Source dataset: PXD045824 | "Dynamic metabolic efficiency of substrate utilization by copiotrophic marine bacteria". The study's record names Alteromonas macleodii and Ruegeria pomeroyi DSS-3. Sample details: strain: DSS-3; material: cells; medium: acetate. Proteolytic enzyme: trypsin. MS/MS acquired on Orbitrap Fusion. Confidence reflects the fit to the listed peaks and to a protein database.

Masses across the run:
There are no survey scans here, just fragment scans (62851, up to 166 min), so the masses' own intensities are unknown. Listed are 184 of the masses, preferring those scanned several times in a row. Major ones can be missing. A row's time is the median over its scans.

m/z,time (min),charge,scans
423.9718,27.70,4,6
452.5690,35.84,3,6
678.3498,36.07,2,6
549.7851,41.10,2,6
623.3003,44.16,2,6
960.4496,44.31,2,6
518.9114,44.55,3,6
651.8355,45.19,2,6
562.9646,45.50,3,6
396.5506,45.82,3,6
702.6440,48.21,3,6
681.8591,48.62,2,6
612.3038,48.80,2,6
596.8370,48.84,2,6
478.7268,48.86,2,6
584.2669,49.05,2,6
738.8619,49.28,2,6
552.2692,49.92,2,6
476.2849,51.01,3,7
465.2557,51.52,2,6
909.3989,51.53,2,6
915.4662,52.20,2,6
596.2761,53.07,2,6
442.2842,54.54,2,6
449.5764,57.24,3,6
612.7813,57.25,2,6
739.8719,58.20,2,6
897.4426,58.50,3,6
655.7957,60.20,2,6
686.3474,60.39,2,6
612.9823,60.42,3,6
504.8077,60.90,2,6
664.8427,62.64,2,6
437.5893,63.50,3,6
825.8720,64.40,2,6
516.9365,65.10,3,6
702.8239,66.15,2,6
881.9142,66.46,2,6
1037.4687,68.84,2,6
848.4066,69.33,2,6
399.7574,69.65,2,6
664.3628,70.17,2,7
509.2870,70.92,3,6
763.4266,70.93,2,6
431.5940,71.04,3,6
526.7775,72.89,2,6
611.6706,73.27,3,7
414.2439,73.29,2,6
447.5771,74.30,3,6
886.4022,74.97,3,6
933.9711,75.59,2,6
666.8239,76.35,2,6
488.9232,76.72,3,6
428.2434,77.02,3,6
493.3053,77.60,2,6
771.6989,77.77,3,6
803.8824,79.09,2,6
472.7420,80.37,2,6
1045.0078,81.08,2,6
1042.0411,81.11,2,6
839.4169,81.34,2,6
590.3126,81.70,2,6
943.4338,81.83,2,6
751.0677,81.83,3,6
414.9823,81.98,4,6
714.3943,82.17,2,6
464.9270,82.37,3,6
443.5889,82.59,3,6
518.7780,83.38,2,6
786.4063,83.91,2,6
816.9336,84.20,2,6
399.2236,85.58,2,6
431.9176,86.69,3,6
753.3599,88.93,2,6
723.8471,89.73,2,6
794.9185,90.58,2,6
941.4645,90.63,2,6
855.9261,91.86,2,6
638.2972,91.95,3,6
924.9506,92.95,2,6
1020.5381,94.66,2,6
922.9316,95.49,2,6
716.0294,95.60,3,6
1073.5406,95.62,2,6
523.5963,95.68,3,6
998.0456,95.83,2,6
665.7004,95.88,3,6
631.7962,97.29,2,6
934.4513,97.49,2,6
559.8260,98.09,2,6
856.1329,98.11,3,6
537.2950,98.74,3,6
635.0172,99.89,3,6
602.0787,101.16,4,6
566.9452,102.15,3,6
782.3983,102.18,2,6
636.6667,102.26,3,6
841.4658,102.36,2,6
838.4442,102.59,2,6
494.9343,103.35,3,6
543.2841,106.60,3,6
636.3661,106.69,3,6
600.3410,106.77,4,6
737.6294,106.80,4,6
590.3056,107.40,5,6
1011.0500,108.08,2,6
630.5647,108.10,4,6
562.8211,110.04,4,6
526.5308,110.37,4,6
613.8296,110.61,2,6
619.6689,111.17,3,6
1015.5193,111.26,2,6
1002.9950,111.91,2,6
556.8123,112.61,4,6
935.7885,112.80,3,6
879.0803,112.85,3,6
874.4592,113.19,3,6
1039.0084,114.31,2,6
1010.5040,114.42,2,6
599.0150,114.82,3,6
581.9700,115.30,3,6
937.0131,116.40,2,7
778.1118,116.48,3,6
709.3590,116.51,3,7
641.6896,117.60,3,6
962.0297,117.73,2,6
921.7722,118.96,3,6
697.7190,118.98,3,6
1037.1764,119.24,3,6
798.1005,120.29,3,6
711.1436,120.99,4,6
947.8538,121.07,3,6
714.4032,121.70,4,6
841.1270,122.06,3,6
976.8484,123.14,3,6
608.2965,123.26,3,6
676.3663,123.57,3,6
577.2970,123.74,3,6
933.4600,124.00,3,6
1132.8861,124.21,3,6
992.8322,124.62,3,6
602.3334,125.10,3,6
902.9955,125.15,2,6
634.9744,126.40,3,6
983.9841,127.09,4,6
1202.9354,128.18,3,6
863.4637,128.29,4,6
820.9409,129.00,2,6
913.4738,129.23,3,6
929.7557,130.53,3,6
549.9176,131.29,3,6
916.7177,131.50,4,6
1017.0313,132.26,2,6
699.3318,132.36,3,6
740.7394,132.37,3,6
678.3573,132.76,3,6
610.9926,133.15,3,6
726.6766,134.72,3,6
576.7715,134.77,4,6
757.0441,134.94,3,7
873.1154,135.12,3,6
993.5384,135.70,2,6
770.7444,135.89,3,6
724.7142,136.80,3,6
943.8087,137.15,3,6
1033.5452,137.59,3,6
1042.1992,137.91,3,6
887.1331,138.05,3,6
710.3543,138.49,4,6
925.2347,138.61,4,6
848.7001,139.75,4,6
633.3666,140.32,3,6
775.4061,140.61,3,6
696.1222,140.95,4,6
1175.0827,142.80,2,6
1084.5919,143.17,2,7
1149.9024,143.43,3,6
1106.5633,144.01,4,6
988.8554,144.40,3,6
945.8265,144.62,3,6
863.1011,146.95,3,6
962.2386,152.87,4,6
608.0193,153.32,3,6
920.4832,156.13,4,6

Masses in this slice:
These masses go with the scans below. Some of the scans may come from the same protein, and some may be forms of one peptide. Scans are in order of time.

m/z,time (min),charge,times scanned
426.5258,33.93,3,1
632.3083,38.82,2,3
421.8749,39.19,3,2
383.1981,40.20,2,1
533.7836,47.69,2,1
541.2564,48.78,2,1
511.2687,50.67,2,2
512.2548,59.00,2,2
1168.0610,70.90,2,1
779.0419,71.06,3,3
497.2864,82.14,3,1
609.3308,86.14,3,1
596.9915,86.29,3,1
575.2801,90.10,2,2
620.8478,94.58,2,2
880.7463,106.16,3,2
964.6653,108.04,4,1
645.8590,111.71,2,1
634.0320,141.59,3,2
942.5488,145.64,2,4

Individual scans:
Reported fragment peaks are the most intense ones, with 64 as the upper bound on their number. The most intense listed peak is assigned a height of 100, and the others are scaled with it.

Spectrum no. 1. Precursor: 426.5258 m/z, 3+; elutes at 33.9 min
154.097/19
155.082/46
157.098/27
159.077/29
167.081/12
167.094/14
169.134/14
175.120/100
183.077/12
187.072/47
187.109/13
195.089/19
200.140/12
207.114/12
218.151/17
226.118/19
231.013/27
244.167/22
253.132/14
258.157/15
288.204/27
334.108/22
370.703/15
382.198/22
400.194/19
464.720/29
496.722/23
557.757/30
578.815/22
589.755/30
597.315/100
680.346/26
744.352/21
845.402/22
Peaks accounted for:
y1+: 175.120
y2+: 288.204
y5+: 597.315
y6+: 744.352
y7+: 845.402
y8++: 496.722
y10++: 589.755
b2+: 157.098
y8-CH4SO++: 464.720
y10-CH4SO++: 557.757
internal GEM[Oxidation]: 334.108
Suggested sequence: VGEM[Oxidation]TM[Oxidation]GDHLR [secure]

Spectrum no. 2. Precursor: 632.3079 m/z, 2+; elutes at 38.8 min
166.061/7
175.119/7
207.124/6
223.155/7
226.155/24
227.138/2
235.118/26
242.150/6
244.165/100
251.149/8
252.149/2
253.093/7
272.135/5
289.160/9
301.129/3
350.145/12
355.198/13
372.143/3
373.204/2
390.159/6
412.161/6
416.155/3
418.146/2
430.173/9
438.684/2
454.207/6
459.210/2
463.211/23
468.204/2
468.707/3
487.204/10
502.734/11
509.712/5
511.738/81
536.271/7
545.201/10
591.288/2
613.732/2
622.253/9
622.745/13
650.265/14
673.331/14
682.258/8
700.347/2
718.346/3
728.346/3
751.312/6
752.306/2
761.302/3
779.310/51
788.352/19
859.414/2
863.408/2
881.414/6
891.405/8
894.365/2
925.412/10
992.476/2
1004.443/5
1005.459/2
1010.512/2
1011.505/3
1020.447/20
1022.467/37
Peaks accounted for:
y2+: 244.165
y3+: 373.204
y4+: 536.271
y5+: 673.331
y6+: 788.352
y7+: 925.412
y7++: 463.211
y8+: 1022.467
y8++: 511.738
b3+: 242.150
b6+: 591.288
b7+: 728.346
b8+: 891.405
b9+: 1020.447
y2-H2O+: 226.155
y2-NH3+: 227.138
y3-H2O+: 355.198
y7-H2O++: 454.207
y8-H2O++: 502.734
a7+: 700.347
internal PH-CO: 207.124
internal PH: 235.118
internal HD: 253.093
internal HY: 301.129
internal PHD: 350.145
internal HYE-H2O: 412.161
internal DHY: 416.155
internal HYE: 430.173
internal PHDH: 487.204
internal DHYE: 545.201
internal PHDHY: 650.265
internal PHDHYE: 779.310
Suggested sequence: AGIPHDHYEPK [secure]

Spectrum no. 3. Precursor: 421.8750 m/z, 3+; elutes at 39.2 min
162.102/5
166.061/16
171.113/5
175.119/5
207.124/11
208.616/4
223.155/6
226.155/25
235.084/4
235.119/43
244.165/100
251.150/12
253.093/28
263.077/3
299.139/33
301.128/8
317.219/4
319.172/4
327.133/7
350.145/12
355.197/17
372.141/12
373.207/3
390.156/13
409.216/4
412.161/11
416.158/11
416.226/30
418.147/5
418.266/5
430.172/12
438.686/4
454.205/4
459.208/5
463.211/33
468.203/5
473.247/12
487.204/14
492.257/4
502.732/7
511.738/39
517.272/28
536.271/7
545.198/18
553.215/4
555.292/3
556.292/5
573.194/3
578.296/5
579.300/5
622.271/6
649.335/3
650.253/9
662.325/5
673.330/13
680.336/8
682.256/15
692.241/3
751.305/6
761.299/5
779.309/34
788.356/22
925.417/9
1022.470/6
Same neutral mass as scan 2, in a different charge state and at about the same time. The peaks in common include scan 2's y3+, y4+, y5+, y6+, y7+, y7++, y8+ and y8++.
Peaks accounted for:
y2+: 244.165
y3+: 373.207
y4+: 536.271
y5+: 673.330
y6+: 788.356
y7+: 925.417
y7++: 463.211
y8+: 1022.470
y8++: 511.738
y2-H2O+: 226.155
y3-H2O+: 355.197
y7-H2O++: 454.205
y8-H2O++: 502.732
internal PHD: 350.145
internal HYE-H2O: 412.161
internal DHY: 416.158
internal HYE: 430.172
internal PHDH: 487.204
internal DHYE: 545.198
internal HDHY: 553.215
internal PHDHYE: 779.309
Suggested sequence: AGIPHDHYEPK [secure]
Likely also present: HLTGTTAC[Carbamidomethyl]TGIK, 3+, precursor 420.55. Ions: b2+ 251.150, y3+ 317.219, b4+ 409.216, y4+ 418.266, y5+ 578.296, y6+ 649.335

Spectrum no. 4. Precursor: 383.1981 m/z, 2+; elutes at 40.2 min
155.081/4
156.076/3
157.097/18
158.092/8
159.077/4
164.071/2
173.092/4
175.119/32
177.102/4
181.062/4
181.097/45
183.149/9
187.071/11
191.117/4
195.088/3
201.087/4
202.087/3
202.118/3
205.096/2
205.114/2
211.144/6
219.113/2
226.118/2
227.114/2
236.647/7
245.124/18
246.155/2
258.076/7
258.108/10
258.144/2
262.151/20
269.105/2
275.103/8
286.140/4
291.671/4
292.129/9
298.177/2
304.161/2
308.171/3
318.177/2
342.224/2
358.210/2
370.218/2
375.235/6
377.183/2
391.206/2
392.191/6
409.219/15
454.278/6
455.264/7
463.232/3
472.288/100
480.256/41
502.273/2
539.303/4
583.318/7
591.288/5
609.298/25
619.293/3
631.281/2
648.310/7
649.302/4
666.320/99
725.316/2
Peaks accounted for:
y1+: 175.119
y2+: 262.151
y3+: 409.219
y4+: 480.256
y5+: 609.298
y6+: 666.320
b2+: 157.097
b3+: 286.140
y1-NH3+: 158.092
y2-NH3+: 245.124
y3-H2O+: 391.206
y3-NH3+: 392.191
y4-NH3+: 463.232
y6-H2O+: 648.310
a3+: 258.144
internal GE-CO: 159.077
internal EA-CO: 173.092
internal GE: 187.071
internal AF-CO: 191.117
internal EA: 201.087
internal AF: 219.113
internal GEA: 258.108
Suggested sequence: VGEAFSR [secure]

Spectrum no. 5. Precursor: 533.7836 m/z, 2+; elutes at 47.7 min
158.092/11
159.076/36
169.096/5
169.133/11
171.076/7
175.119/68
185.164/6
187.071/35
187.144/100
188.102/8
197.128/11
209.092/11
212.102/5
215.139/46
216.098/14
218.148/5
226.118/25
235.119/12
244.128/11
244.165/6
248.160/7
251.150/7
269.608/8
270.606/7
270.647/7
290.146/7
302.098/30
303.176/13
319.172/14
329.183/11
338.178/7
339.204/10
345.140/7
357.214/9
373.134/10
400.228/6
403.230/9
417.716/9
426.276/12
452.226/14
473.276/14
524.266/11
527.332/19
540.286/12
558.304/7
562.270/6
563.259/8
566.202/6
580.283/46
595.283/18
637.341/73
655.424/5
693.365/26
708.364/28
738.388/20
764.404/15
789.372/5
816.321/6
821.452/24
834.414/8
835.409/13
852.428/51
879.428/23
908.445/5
Peaks accounted for:
y1+: 175.119
y2+: 290.146
y3+: 403.230
y4+: 540.286
y4++: 270.647
y5+: 637.341
y5++: 319.172
y6+: 738.388
y7+: 852.428
b2+: 215.139
b3+: 329.183
y1-NH3+: 158.092
y7-H2O+: 834.414
y7-NH3+: 835.409
y7-H2O++: 417.716
b2-H2O+: 197.128
a2+: 187.144
internal NT-CO: 188.102
internal NT: 216.098
internal PH: 235.119
internal HI: 251.150
Suggested sequence: TLNTPHIDR [secure]
Likely also present: GEDAIQNYR, 2+, precursor 533.25. Ions: b2+ 187.071, b3+ 302.098, b4+ 373.134, y3+ 452.226, y4+ 580.283, y5+ 693.365, y6+ 764.404, y7+ 879.428

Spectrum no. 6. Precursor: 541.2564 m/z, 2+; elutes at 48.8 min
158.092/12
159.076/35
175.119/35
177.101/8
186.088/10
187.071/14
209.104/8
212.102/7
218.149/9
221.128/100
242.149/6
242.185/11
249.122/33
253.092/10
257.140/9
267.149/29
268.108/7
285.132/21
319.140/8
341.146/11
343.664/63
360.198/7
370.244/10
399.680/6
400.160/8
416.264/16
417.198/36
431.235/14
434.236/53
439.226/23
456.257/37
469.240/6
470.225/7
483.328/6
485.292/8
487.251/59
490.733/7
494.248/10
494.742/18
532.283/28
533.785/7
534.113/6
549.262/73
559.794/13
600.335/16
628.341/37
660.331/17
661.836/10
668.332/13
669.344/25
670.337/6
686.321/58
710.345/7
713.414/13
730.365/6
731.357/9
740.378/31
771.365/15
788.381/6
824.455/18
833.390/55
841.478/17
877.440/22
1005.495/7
Peaks accounted for:
y1+: 175.119
y4+: 434.236
y5+: 549.262
y6+: 686.321
y6++: 343.664
y7+: 833.390
y7++: 417.198
y8++: 490.733
b2+: 249.122
y1-NH3+: 158.092
a2+: 221.128
internal AS: 159.076
internal DA: 187.071
internal HD: 253.092
internal FH-CO: 257.140
internal FH: 285.132
internal FHD: 400.160
Suggested sequence: TFFHDASTR [secure]
Likely also present: LKQILPNEK, 2+, precursor 541.83. Ions: b2+ 242.185, b3+ 370.244, b4+ 483.328, y4+ 487.251, y5+ 600.335, y6+ 713.414, y7+ 841.478

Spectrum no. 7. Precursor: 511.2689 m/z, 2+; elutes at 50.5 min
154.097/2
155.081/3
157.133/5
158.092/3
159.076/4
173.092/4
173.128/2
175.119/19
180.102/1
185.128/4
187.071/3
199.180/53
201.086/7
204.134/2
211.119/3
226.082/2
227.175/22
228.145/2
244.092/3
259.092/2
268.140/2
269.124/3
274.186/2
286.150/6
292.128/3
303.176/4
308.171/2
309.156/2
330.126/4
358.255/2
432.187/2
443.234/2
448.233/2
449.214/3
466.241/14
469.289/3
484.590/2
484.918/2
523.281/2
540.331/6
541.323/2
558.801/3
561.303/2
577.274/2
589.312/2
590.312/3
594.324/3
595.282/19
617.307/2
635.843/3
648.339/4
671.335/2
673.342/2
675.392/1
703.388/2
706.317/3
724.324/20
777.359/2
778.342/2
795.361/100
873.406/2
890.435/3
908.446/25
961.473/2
Peaks accounted for:
y1+: 175.119
y2+: 303.176
y3+: 466.241
y4+: 595.282
y5+: 724.324
y6+: 795.361
y7+: 908.446
b2+: 227.175
y1-NH3+: 158.092
y2-NH3+: 286.150
y3-NH3+: 449.214
y4-H2O+: 577.274
y5-H2O+: 706.317
y6-H2O+: 777.359
y6-NH3+: 778.342
y7-H2O+: 890.435
a2+: 199.180
internal LA-CO: 157.133
internal AE-CO: 173.092
internal LA: 185.128
internal AE: 201.086
internal EE: 259.092
internal YQ: 292.128
internal AEE: 330.126
Suggested sequence: ILAEEYQR [secure]

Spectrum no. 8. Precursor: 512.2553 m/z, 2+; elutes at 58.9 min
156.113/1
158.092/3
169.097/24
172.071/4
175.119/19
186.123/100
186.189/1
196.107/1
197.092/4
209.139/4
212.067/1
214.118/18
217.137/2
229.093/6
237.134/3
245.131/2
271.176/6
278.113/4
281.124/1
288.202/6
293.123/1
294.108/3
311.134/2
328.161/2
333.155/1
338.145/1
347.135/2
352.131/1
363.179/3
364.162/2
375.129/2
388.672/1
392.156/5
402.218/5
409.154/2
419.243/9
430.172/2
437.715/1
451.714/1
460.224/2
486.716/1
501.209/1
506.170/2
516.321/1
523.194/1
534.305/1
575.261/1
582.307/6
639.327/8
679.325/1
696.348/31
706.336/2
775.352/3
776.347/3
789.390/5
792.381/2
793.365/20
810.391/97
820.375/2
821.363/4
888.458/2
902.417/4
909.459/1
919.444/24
Peaks accounted for:
y1+: 175.119
y2+: 288.202
y3+: 419.243
y4+: 582.307
y5+: 639.327
y6+: 696.348
y7+: 810.391
y8+: 909.459
b2+: 214.118
b3+: 328.161
y1-NH3+: 158.092
y2-NH3+: 271.176
y3-NH3+: 402.218
y6-NH3+: 679.325
y7-NH3+: 793.365
b2-H2O+: 196.107
b2-NH3+: 197.092
b3-NH3+: 311.134
a2+: 186.123
internal NG: 172.071
internal ML-CO: 217.137
internal NGG: 229.093
internal ML: 245.131
internal GGY: 278.113
internal GYM: 352.131
internal NGGY: 392.156
internal GGYM: 409.154
Suggested sequence: NVNGGYMLR [secure]

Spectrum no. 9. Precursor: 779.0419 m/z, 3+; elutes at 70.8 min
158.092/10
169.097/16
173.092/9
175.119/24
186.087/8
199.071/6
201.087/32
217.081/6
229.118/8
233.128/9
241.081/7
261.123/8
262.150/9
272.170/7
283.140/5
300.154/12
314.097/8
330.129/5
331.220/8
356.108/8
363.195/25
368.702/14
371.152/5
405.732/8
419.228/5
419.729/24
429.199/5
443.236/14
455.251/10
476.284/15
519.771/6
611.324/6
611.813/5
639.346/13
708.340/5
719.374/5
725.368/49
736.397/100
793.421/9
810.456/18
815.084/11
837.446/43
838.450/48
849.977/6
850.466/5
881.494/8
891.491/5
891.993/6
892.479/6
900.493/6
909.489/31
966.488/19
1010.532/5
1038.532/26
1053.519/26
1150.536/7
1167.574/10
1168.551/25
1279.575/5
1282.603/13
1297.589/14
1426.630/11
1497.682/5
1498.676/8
Peaks accounted for:
y1+: 175.119
y2+: 262.150
y3+: 363.195
y4+: 476.284
y5+: 639.346
y6+: 736.397
y6++: 368.702
y7+: 837.446
y7++: 419.228
y8+: 966.488
y9+: 1053.519
y10+: 1168.551
y11+: 1297.589
y12+: 1426.630
b2+: 186.087
b4+: 443.236
b6+: 611.324
b7+: 725.368
b8+: 838.450
b8++: 419.729
b9+: 909.489
b9++: 455.251
b10+: 1038.532
b10++: 519.771
b11+: 1167.574
b12+: 1282.603
b14+: 1498.676
y6-NH3+: 719.374
y11-H2O+: 1279.575
b7-NH3+: 708.340
a2+: 158.092
a8+: 810.456
a9+: 881.494
a10+: 1010.532
internal PA: 169.097
internal AT: 173.092
internal SE-H2O: 199.071
internal AE: 201.087
internal SE: 217.081
internal PY-CO: 233.128
internal PY: 261.123
internal PAN: 283.140
internal AEE: 330.129
Suggested sequence: NATRPANIAEEDSETPYLTSR [secure]

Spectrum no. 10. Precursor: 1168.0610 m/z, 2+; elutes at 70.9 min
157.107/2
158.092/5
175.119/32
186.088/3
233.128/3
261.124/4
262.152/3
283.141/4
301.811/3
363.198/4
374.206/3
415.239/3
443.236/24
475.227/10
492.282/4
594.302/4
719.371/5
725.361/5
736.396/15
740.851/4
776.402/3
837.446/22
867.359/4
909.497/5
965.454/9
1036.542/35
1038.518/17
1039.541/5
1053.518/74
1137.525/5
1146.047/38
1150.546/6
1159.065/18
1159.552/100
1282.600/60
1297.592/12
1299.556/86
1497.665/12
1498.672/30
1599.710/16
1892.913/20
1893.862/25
The same neutral mass as scan 9, at another charge and at about the same time. The peaks in common include that scan's b14+, y1+, y2+, y3+, y6+, y7+, y9+ and y11+.
Peaks accounted for:
y1+: 175.119
y2+: 262.152
y3+: 363.198
y6+: 736.396
y7+: 837.446
y9+: 1053.518
y11+: 1297.592
y13+: 1497.665
b2+: 186.088
b4+: 443.236
b7+: 725.361
b9+: 909.497
b10+: 1038.518
b12+: 1282.600
b14+: 1498.672
b15+: 1599.710
y1-H2O+: 157.107
y6-NH3+: 719.371
b6-NH3+: 594.302
b11-NH3+: 1150.546
a2+: 158.092
a4+: 415.239
p-H2O++: 1159.065
p-NH3++: 1159.552
internal PY-CO: 233.128
internal PY: 261.124
internal PAN: 283.141
internal PYL: 374.206
Suggested sequence: NATRPANIAEEDSETPYLTSR [secure]

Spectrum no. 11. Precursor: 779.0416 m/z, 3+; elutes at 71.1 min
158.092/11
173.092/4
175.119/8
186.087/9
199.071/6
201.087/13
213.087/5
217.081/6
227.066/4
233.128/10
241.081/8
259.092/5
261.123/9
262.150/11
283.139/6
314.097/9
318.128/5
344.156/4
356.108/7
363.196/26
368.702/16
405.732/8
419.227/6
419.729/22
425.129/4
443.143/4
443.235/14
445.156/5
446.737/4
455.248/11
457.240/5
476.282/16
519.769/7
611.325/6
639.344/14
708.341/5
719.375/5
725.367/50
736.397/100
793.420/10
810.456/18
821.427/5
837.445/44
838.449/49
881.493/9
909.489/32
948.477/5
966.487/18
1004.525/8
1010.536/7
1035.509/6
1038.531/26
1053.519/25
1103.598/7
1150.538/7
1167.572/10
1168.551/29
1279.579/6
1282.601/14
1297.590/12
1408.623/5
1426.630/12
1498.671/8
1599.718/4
Same precursor as scan 9 and at about the same time. The peaks in common include that scan's y6++, y7+, y7++, y8+, y9+, y10+, y11+ and y12+.
Peaks accounted for:
y1+: 175.119
y2+: 262.150
y3+: 363.196
y4+: 476.282
y5+: 639.344
y6+: 736.397
y6++: 368.702
y7+: 837.445
y7++: 419.227
y8+: 966.487
y9+: 1053.519
y10+: 1168.551
y11+: 1297.590
y12+: 1426.630
b2+: 186.087
b4+: 443.235
b6+: 611.325
b7+: 725.367
b8+: 838.449
b8++: 419.729
b9+: 909.489
b9++: 455.248
b10+: 1038.531
b10++: 519.769
b11+: 1167.572
b12+: 1282.601
b14+: 1498.671
b15+: 1599.718
y6-NH3+: 719.375
y8-H2O+: 948.477
y9-H2O+: 1035.509
y11-H2O+: 1279.579
y12-H2O+: 1408.623
b7-NH3+: 708.341
b8-NH3+: 821.427
b9-NH3++: 446.737
b11-NH3+: 1150.538
a2+: 158.092
a8+: 810.456
a9+: 881.493
a10+: 1010.536
internal AT: 173.092
internal SE-H2O: 199.071
internal AE: 201.087
internal SE: 217.081
internal PY-CO: 233.128
internal EE-H2O: 241.081
internal EE: 259.092
internal PY: 261.123
internal PAN: 283.139
internal SET: 318.128
internal AEED: 445.156
Suggested sequence: NATRPANIAEEDSETPYLTSR [secure]

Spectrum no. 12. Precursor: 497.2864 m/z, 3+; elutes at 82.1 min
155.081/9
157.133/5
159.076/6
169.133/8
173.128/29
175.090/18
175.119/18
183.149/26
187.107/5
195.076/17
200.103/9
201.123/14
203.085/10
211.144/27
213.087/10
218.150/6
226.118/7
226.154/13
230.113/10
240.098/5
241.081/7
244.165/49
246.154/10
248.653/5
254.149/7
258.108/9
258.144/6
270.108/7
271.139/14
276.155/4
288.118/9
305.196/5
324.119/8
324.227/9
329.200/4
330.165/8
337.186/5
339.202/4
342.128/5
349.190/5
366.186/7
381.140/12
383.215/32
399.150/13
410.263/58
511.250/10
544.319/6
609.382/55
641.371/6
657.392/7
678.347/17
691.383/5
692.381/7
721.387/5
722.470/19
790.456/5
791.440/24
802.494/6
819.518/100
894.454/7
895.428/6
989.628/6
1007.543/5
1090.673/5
Peaks accounted for:
y1+: 175.119
y2+: 246.154
y3+: 383.215
y4++: 248.653
y5+: 609.382
y5++: 305.196
y6+: 722.470
y7+: 819.518
y7++: 410.263
y9+: 989.628
y10+: 1090.673
b3+: 271.139
y3-NH3+: 366.186
y7-NH3+: 802.494
internal ETG-H2O: 270.108
internal ETG: 288.118
internal LPL: 324.227
Suggested sequence: AAQETGLPLIIHAR [secure]

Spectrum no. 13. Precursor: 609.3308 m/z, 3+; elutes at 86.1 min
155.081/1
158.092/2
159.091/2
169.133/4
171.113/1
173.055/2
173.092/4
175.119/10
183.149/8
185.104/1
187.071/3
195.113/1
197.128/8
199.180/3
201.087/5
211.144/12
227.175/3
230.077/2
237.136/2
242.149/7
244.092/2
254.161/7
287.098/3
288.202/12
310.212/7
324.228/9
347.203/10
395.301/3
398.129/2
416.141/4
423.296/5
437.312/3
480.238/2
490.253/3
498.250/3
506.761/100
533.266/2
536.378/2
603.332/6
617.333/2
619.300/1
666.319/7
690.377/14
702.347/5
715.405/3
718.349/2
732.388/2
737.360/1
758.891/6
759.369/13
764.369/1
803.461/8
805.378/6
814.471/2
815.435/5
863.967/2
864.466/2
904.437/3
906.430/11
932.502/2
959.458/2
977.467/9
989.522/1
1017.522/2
Peaks accounted for:
y1+: 175.119
y3+: 347.203
y5+: 533.266
y7+: 759.369
y9++: 506.761
y12++: 702.347
y13++: 758.891
y14++: 815.435
y15++: 863.967
b2+: 197.128
b3+: 310.212
b4+: 423.296
b5+: 536.378
b7+: 814.471
y1-NH3+: 158.092
y9-NH3++: 498.250
a2+: 169.133
a4+: 395.301
p-H2O+++: 603.332
internal AT-H2O: 155.081
internal AT: 173.092
internal PL-CO: 183.149
internal AD: 187.071
internal LI-CO: 199.180
internal EA: 201.087
internal PL: 211.144
internal LI: 227.175
internal PR: 254.161
internal PLI: 324.228
internal PLII: 437.312
internal PRPEAD: 666.319
internal PLIIYD: 715.405
y15++ isotope: 864.466
Suggested sequence: VPLIIYDPRPEADATR [secure]
Likely also present: DGGGEISLSDLR, 2+, precursor 609.80. Ions: b2+ 173.055, b3+ 230.077, b4+ 287.098, y2+ 288.202, b5+ 416.141, y6+ 690.377, y7+ 803.461, y8+ 932.502, y9+ 989.522

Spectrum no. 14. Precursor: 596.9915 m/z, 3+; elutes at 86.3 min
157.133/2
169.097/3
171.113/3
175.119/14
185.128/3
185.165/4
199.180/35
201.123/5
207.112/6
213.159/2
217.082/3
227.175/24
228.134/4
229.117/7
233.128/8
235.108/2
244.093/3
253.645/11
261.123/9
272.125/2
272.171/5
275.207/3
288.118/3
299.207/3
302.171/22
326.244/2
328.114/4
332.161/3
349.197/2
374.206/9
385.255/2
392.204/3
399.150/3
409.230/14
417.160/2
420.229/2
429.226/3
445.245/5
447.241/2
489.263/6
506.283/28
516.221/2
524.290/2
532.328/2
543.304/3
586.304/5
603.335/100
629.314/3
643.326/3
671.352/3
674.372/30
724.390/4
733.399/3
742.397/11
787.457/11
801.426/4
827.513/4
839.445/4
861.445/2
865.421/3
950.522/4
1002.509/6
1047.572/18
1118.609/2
Peaks accounted for:
y1+: 175.119
y3+: 409.230
y4+: 506.283
y4++: 253.645
y5+: 603.335
y5++: 302.171
y6+: 674.372
y7+: 787.457
y8+: 950.522
y9+: 1047.572
y9++: 524.290
y10+: 1118.609
b2+: 227.175
b3+: 326.244
b7+: 742.397
b8+: 839.445
b9+: 1002.509
y3-NH3+: 392.204
y5-NH3+: 586.304
b7-H2O+: 724.390
a2+: 199.180
internal LA-CO: 157.133
internal AP: 169.097
internal LA: 185.128
internal LV-CO: 185.165
internal VE-CO: 201.123
internal LV: 213.159
internal TD: 217.082
internal VE: 229.117
internal PY-CO: 233.128
internal PY: 261.123
internal TDA: 288.118
internal APY: 332.161
internal PYL: 374.206
internal ETDA: 417.160
internal PPPH: 429.226
internal APYL: 445.245
Suggested sequence: LLVETDAPYLAPPPHR [uncertain] / ILVETDAPYLAPPPHR [uncertain]
The sequence fits with Ile and with Leu.

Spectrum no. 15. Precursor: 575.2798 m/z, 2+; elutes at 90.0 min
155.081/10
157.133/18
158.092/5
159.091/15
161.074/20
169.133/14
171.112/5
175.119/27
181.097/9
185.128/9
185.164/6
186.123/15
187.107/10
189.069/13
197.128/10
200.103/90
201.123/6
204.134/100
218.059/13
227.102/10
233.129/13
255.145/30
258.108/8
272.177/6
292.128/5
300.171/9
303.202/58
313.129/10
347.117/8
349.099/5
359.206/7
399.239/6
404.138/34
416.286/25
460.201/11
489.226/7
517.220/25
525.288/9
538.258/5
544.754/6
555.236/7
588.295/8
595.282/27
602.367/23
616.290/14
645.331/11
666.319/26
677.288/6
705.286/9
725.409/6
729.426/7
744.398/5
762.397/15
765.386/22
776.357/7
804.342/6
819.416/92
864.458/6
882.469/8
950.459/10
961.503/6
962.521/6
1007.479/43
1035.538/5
Peaks accounted for:
y2+: 204.134
y3+: 303.202
y4+: 416.286
y5+: 602.367
y6+: 762.397
y7+: 819.416
y8+: 950.459
y9+: 1007.479
b3+: 200.103
y2-H2O+: 186.123
y2-NH3+: 187.107
b4-H2O+: 313.129
internal GM-CO: 161.074
internal GM: 189.069
internal GC[Carbamidomethyl]: 218.059
internal WL-CO: 272.177
internal WL: 300.171
internal C[Carbamidomethyl]W: 347.117
internal MGC[Carbamidomethyl]: 349.099
internal WLV: 399.239
internal GC[Carbamidomethyl]W: 404.138
internal C[Carbamidomethyl]WL: 460.201
internal GC[Carbamidomethyl]WL: 517.220
immonium W: 159.091
Suggested sequence: AAGMGC[Carbamidomethyl]WLVGK [secure]

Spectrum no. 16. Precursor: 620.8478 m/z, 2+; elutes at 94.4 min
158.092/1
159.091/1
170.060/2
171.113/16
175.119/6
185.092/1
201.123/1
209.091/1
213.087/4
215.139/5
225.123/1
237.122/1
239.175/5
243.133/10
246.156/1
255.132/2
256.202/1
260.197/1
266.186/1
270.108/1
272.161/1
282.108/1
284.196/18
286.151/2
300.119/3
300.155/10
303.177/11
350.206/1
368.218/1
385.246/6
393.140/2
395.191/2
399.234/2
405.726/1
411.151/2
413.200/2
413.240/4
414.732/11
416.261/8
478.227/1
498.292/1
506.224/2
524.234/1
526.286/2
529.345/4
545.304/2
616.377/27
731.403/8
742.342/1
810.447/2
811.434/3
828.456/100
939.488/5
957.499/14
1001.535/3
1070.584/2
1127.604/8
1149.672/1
Peaks accounted for:
y1+: 175.119
y2+: 246.156
y3+: 303.177
y4+: 416.261
y5+: 529.345
y6+: 616.377
y7+: 731.403
y8+: 828.456
y8++: 414.732
y9+: 957.499
y10+: 1070.584
y11+: 1127.604
b2+: 171.113
b3+: 284.196
b4+: 413.240
y1-NH3+: 158.092
y3-NH3+: 286.151
y4-NH3+: 399.234
y8-H2O+: 810.447
y8-NH3+: 811.434
y8-H2O++: 405.726
y9-H2O+: 939.488
b3-H2O+: 266.186
a3+: 256.202
a4+: 385.246
internal PD-CO: 185.092
internal SL: 201.123
internal PD: 213.087
internal LE-CO: 215.139
internal LE-H2O: 225.123
internal LE: 243.133
internal PDS-H2O: 282.108
internal PDS: 300.119
internal GLE: 300.155
internal PDSL: 413.200
internal PDSLI: 526.286
Suggested sequence: LGLEPDSLIGAR [secure]

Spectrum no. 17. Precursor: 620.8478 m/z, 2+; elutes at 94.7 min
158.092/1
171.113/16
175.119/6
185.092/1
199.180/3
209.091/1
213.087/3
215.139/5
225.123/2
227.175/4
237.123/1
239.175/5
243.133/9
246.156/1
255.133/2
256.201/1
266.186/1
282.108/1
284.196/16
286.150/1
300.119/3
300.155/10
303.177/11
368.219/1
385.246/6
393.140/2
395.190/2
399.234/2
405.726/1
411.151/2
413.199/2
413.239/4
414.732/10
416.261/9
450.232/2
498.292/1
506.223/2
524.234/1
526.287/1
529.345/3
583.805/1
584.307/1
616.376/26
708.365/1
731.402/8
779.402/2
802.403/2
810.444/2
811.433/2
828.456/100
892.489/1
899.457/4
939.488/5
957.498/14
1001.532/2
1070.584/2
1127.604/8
Same precursor as scan 16 and at about the same time. The peaks in common include scan 16's y5+, y6+, y7+, y8+, y8++, y9+, y10+ and y11+.
Peaks accounted for:
y1+: 175.119
y2+: 246.156
y3+: 303.177
y4+: 416.261
y5+: 529.345
y6+: 616.376
y7+: 731.402
y8+: 828.456
y8++: 414.732
y9+: 957.498
y10+: 1070.584
y11+: 1127.604
b2+: 171.113
b3+: 284.196
b4+: 413.239
y1-NH3+: 158.092
y3-NH3+: 286.150
y4-NH3+: 399.234
y8-H2O+: 810.444
y8-NH3+: 811.433
y8-H2O++: 405.726
y9-H2O+: 939.488
b3-H2O+: 266.186
a3+: 256.201
a4+: 385.246
internal PD-CO: 185.092
internal LI-CO: 199.180
internal PD: 213.087
internal LE-CO: 215.139
internal LE-H2O: 225.123
internal LI: 227.175
internal LE: 243.133
internal PDS-H2O: 282.108
internal PDS: 300.119
internal GLE: 300.155
internal PDSL: 413.199
internal PDSLI: 526.287
Suggested sequence: LGLEPDSLIGAR [secure]

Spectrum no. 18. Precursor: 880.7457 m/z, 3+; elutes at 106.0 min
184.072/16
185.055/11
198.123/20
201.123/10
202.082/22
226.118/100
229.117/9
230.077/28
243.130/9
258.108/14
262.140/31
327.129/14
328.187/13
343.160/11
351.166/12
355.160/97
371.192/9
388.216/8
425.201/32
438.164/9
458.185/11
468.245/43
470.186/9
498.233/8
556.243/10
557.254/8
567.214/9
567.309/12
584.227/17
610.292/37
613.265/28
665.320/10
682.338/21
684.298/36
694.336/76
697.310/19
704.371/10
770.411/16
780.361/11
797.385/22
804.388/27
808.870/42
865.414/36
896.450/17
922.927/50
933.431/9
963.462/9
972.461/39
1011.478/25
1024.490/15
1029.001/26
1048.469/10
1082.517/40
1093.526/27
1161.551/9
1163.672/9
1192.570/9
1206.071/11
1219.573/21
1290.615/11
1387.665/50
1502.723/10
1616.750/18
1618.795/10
Peaks accounted for:
y2+: 262.140
y3+: 425.201
y4+: 556.243
y5+: 613.265
y6+: 684.298
y7+: 797.385
y8+: 896.450
y9+: 1011.478
y10+: 1082.517
y11+: 1219.573
y11++: 610.292
y12+: 1290.615
y13+: 1387.665
y13++: 694.336
y15++: 780.361
y16+: 1616.750
y16++: 808.870
y17++: 865.414
y18++: 922.927
y19++: 972.461
y20++: 1029.001
y21++: 1093.526
y23++: 1206.071
y23+++: 804.388
b2+: 230.077
b3+: 327.129
b5+: 584.227
b6+: 697.310
b9+: 1024.490
y19-H2O++: 963.462
b4-NH3+: 438.164
a2+: 202.082
internal PQ-CO: 198.123
internal DL-CO: 201.123
internal PQ: 226.118
internal DL: 229.117
internal QE: 258.108
internal LVD: 328.187
internal DLGG: 343.160
internal PQE: 355.160
internal QEL: 371.192
internal PQEL: 468.245
internal DPQE: 470.186
internal PQELV: 567.309
internal PQELVD: 682.338
Suggested sequence: NDPQELVDLGGDPAHADVIAGMYDK [secure]

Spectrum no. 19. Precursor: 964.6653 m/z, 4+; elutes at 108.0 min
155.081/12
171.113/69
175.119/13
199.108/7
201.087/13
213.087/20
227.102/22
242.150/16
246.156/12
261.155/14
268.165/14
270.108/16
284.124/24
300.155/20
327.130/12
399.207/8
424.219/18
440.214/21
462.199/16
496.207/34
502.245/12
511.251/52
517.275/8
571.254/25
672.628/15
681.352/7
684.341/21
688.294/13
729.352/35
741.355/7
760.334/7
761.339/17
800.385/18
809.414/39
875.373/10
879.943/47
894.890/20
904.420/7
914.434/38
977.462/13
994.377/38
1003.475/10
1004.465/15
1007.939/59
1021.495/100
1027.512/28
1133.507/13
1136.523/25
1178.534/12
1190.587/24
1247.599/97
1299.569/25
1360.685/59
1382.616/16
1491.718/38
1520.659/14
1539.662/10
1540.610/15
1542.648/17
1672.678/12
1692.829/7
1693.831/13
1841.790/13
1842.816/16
Peaks accounted for:
y2+: 261.155
y3+: 424.219
y5+: 681.352
y7+: 809.414
y9+: 1021.495
y9++: 511.251
y10+: 1136.523
y13++: 760.334
y16++: 894.890
y18++: 1007.939
b2+: 171.113
b3+: 300.155
b16+: 1841.790
y9-H2O+: 1003.475
y9-NH3+: 1004.465
y9-H2O++: 502.245
internal GPD: 270.108
internal PEG: 284.124
internal GPDG: 327.130
internal GMLP: 399.207
internal PEGPD: 496.207
Suggested sequence: VAEC[Carbamidomethyl]GFDVFERDDGMLPEGPDGYYDPDGAKEYNK [probable]

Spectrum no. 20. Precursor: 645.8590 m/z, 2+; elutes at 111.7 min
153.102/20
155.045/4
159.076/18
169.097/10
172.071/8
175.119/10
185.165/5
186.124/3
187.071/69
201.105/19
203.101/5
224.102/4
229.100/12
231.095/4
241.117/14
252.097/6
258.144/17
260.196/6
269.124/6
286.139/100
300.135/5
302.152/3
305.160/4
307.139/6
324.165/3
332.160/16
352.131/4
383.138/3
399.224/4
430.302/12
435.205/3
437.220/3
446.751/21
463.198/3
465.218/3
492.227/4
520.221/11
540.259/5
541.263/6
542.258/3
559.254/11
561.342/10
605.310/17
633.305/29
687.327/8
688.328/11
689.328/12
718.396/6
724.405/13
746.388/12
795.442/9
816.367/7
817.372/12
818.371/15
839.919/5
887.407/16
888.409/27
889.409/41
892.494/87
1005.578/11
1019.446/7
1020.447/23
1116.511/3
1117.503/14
Peaks accounted for:
y2+: 260.196
y4+: 430.302
y5+: 561.342
y6+: 724.405
y7+: 795.442
y8+: 892.494
y8++: 446.751
y9+: 1005.578
b2+: 187.071
b3+: 286.139
b4+: 399.224
a2+: 159.076
a3+: 258.144
internal PA: 169.097
internal MGL: 302.152
internal PAY: 332.160
internal YMG: 352.131
internal PAYM: 463.198
internal YMGL: 465.218
internal PAYMG: 520.221
internal PAYMGL: 633.305
Suggested sequence: DAVIPAYMGLIK [secure]

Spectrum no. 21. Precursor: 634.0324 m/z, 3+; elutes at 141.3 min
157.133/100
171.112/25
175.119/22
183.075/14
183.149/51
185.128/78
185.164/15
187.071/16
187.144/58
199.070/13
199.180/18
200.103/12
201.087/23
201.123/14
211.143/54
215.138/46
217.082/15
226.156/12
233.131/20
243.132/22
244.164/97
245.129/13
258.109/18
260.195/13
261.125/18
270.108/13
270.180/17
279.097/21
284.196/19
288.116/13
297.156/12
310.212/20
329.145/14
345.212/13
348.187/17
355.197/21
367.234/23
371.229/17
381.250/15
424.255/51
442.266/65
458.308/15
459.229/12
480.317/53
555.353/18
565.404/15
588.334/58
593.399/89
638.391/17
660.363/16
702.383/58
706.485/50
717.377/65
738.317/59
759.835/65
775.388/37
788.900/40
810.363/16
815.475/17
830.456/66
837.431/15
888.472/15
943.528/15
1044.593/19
Peaks accounted for:
y2+: 244.164
y3+: 345.212
y4+: 442.266
y5+: 555.353
y6+: 702.383
y7+: 815.475
b2+: 211.143
b5+: 480.317
b6+: 593.399
b7+: 706.485
y2-H2O+: 226.156
y4-H2O+: 424.255
a2+: 183.149
a6+: 565.404
internal IVG: 270.180
internal GLI: 284.196
internal PIV: 310.212
internal PIVG: 367.234
internal M[Oxidation]IPT: 459.229
Suggested sequence: LPIVGLIYDTIM[Oxidation]IPTPK [secure]

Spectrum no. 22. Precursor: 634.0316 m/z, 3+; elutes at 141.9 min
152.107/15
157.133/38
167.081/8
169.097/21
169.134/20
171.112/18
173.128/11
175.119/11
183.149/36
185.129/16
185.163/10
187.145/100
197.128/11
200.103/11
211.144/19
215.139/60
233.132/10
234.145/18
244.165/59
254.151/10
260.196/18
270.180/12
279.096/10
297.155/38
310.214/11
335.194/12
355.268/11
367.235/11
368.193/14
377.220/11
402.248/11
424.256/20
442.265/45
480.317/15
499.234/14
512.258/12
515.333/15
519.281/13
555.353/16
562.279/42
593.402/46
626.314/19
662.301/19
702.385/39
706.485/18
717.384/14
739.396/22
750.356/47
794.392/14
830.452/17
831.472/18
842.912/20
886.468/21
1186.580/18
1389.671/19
The same precursor as scan 21. The peaks in common include that scan's b2+, b5+, b6+, b7+, y2+, y4+, y5+ and y6+.
Peaks accounted for:
y2+: 244.165
y4+: 442.265
y5+: 555.353
y6+: 702.385
y13++: 739.396
b2+: 211.144
b5+: 480.317
b6+: 593.402
b7+: 706.485
y4-H2O+: 424.256
a2+: 183.149
internal IVG: 270.180
internal PIV: 310.214
internal PIVG: 367.235
Suggested sequence: LPIVGLIYDTIM[Oxidation]IPTPK [secure]
Likely also present: LTPAQAMYHFLSGFTSK, 3+, precursor 633.65. Ions: b2+ 215.139, y2+ 234.145, y3+ 335.194, y6+ 626.314, y8+ 886.468, y10+ 1186.580

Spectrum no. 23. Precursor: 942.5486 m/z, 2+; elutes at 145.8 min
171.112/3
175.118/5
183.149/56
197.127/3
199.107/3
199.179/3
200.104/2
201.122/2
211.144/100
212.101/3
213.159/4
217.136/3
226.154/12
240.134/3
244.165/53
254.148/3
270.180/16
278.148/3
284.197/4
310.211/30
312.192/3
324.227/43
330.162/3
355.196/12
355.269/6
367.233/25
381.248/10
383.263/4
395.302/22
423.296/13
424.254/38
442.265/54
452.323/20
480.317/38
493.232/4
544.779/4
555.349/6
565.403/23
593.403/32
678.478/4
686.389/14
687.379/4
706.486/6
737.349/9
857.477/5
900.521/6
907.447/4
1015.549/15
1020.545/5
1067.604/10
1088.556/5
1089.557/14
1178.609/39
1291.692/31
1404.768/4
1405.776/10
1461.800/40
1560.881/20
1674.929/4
Compared with scan 22, the neutral mass is about 15.99 Da lighter. Shared peaks include scan 22's b2+, b5+, b6+, b7+, y2+, y4+ and y5+. Shifted by that mass: that scan's y6+ to 686.389.
Peaks accounted for:
y2+: 244.165
y4+: 442.265
y5+: 555.349
y6+: 686.389
y8+: 900.521
y9+: 1015.549
y10+: 1178.609
y11+: 1291.692
y12+: 1404.768
y13+: 1461.800
y14+: 1560.881
b2+: 211.144
b3+: 324.227
b4+: 423.296
b5+: 480.317
b6+: 593.403
b7+: 706.486
y2-H2O+: 226.154
y4-H2O+: 424.254
b10-H2O+: 1067.604
a2+: 183.149
a4+: 395.302
a5+: 452.323
a6+: 565.403
internal GL: 171.112
internal PT: 199.107
internal IV: 213.159
internal IVG: 270.180
internal GLI: 284.197
internal PIV: 310.211
internal IPT: 312.192
internal PIVG: 367.233
internal IVGL: 383.263
internal IYDT: 493.232
Suggested sequence: LPIVGLIYDTIMIPTPK [secure]

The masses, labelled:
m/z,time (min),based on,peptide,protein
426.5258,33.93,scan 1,VGEM[Oxidation]TM[Oxidation]GDHLR,Sulfatase family protein (Q5LMH0)
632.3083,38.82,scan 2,AGIPHDHYEPK,petB
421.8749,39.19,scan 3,AGIPHDHYEPK,petB
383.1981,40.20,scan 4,VGEAFSR,Sulfatase family protein (Q5LMH0)
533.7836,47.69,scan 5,TLNTPHIDR,Sulfatase family protein (Q5LMH0)
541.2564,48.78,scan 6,TFFHDASTR,Sulfatase family protein (Q5LMH0)
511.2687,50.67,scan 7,ILAEEYQR,"Hydrolase, TatD family (Q5LPV7)"
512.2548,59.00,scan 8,NVNGGYMLR,petB
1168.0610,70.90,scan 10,NATRPANIAEEDSETPYLTSR,Sulfatase family protein (Q5LMH0)
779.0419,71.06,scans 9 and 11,NATRPANIAEEDSETPYLTSR,Sulfatase family protein (Q5LMH0)
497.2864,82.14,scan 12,AAQETGLPLIIHAR,"Hydrolase, TatD family (Q5LPV7)"
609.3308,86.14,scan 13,VPLIIYDPRPEADATR,Sulfatase family protein (Q5LMH0)
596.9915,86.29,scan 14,LLVETDAPYLAPPPHR (I or L uncertain),"Hydrolase, TatD family (Q5LPV7)"
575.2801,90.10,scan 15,AAGMGC[Carbamidomethyl]WLVGK,Sulfatase family protein (Q5LMH0)
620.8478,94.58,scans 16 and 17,LGLEPDSLIGAR,Sulfatase family protein (Q5LMH0)
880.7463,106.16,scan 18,NDPQELVDLGGDPAHADVIAGMYDK,Sulfatase family protein (Q5LMH0)
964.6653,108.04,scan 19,VAEC[Carbamidomethyl]GFDVFERDDGMLPEGPDGYYDPDGAKEYNK,Sulfatase family protein (Q5LMH0)
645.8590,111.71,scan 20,DAVIPAYMGLIK,Sulfatase family protein (Q5LMH0)
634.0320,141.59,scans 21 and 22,LPIVGLIYDTIM[Oxidation]IPTPK,petB
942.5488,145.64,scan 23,LPIVGLIYDTIMIPTPK,petB

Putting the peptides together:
- Scans 1, 4, 5, 6, 9, 10, 11, 13, 15, 16, 17, 18, 19 and 20: 11 peptides of Sulfatase family protein (SPO3593, Q5LMH0). These scans cover residues 23-31, 76-97, 110-155, 190-210, 275-281, 286-297, 340-364 and 465-489 of its 552 residues.
- Scans 2, 3, 8, 21, 22 and 23: 3 peptides of Cytochrome b (petB, Q5LX55). These scans cover residues 2-12, 23-39 and 86-94 of its 442 residues.
- Scans 7, 12 and 14: 3 peptides of Hydrolase, TatD family (SPO2742, Q5LPV7). These scans cover residues 125-138, 147-154 and 207-222 of its 271 residues.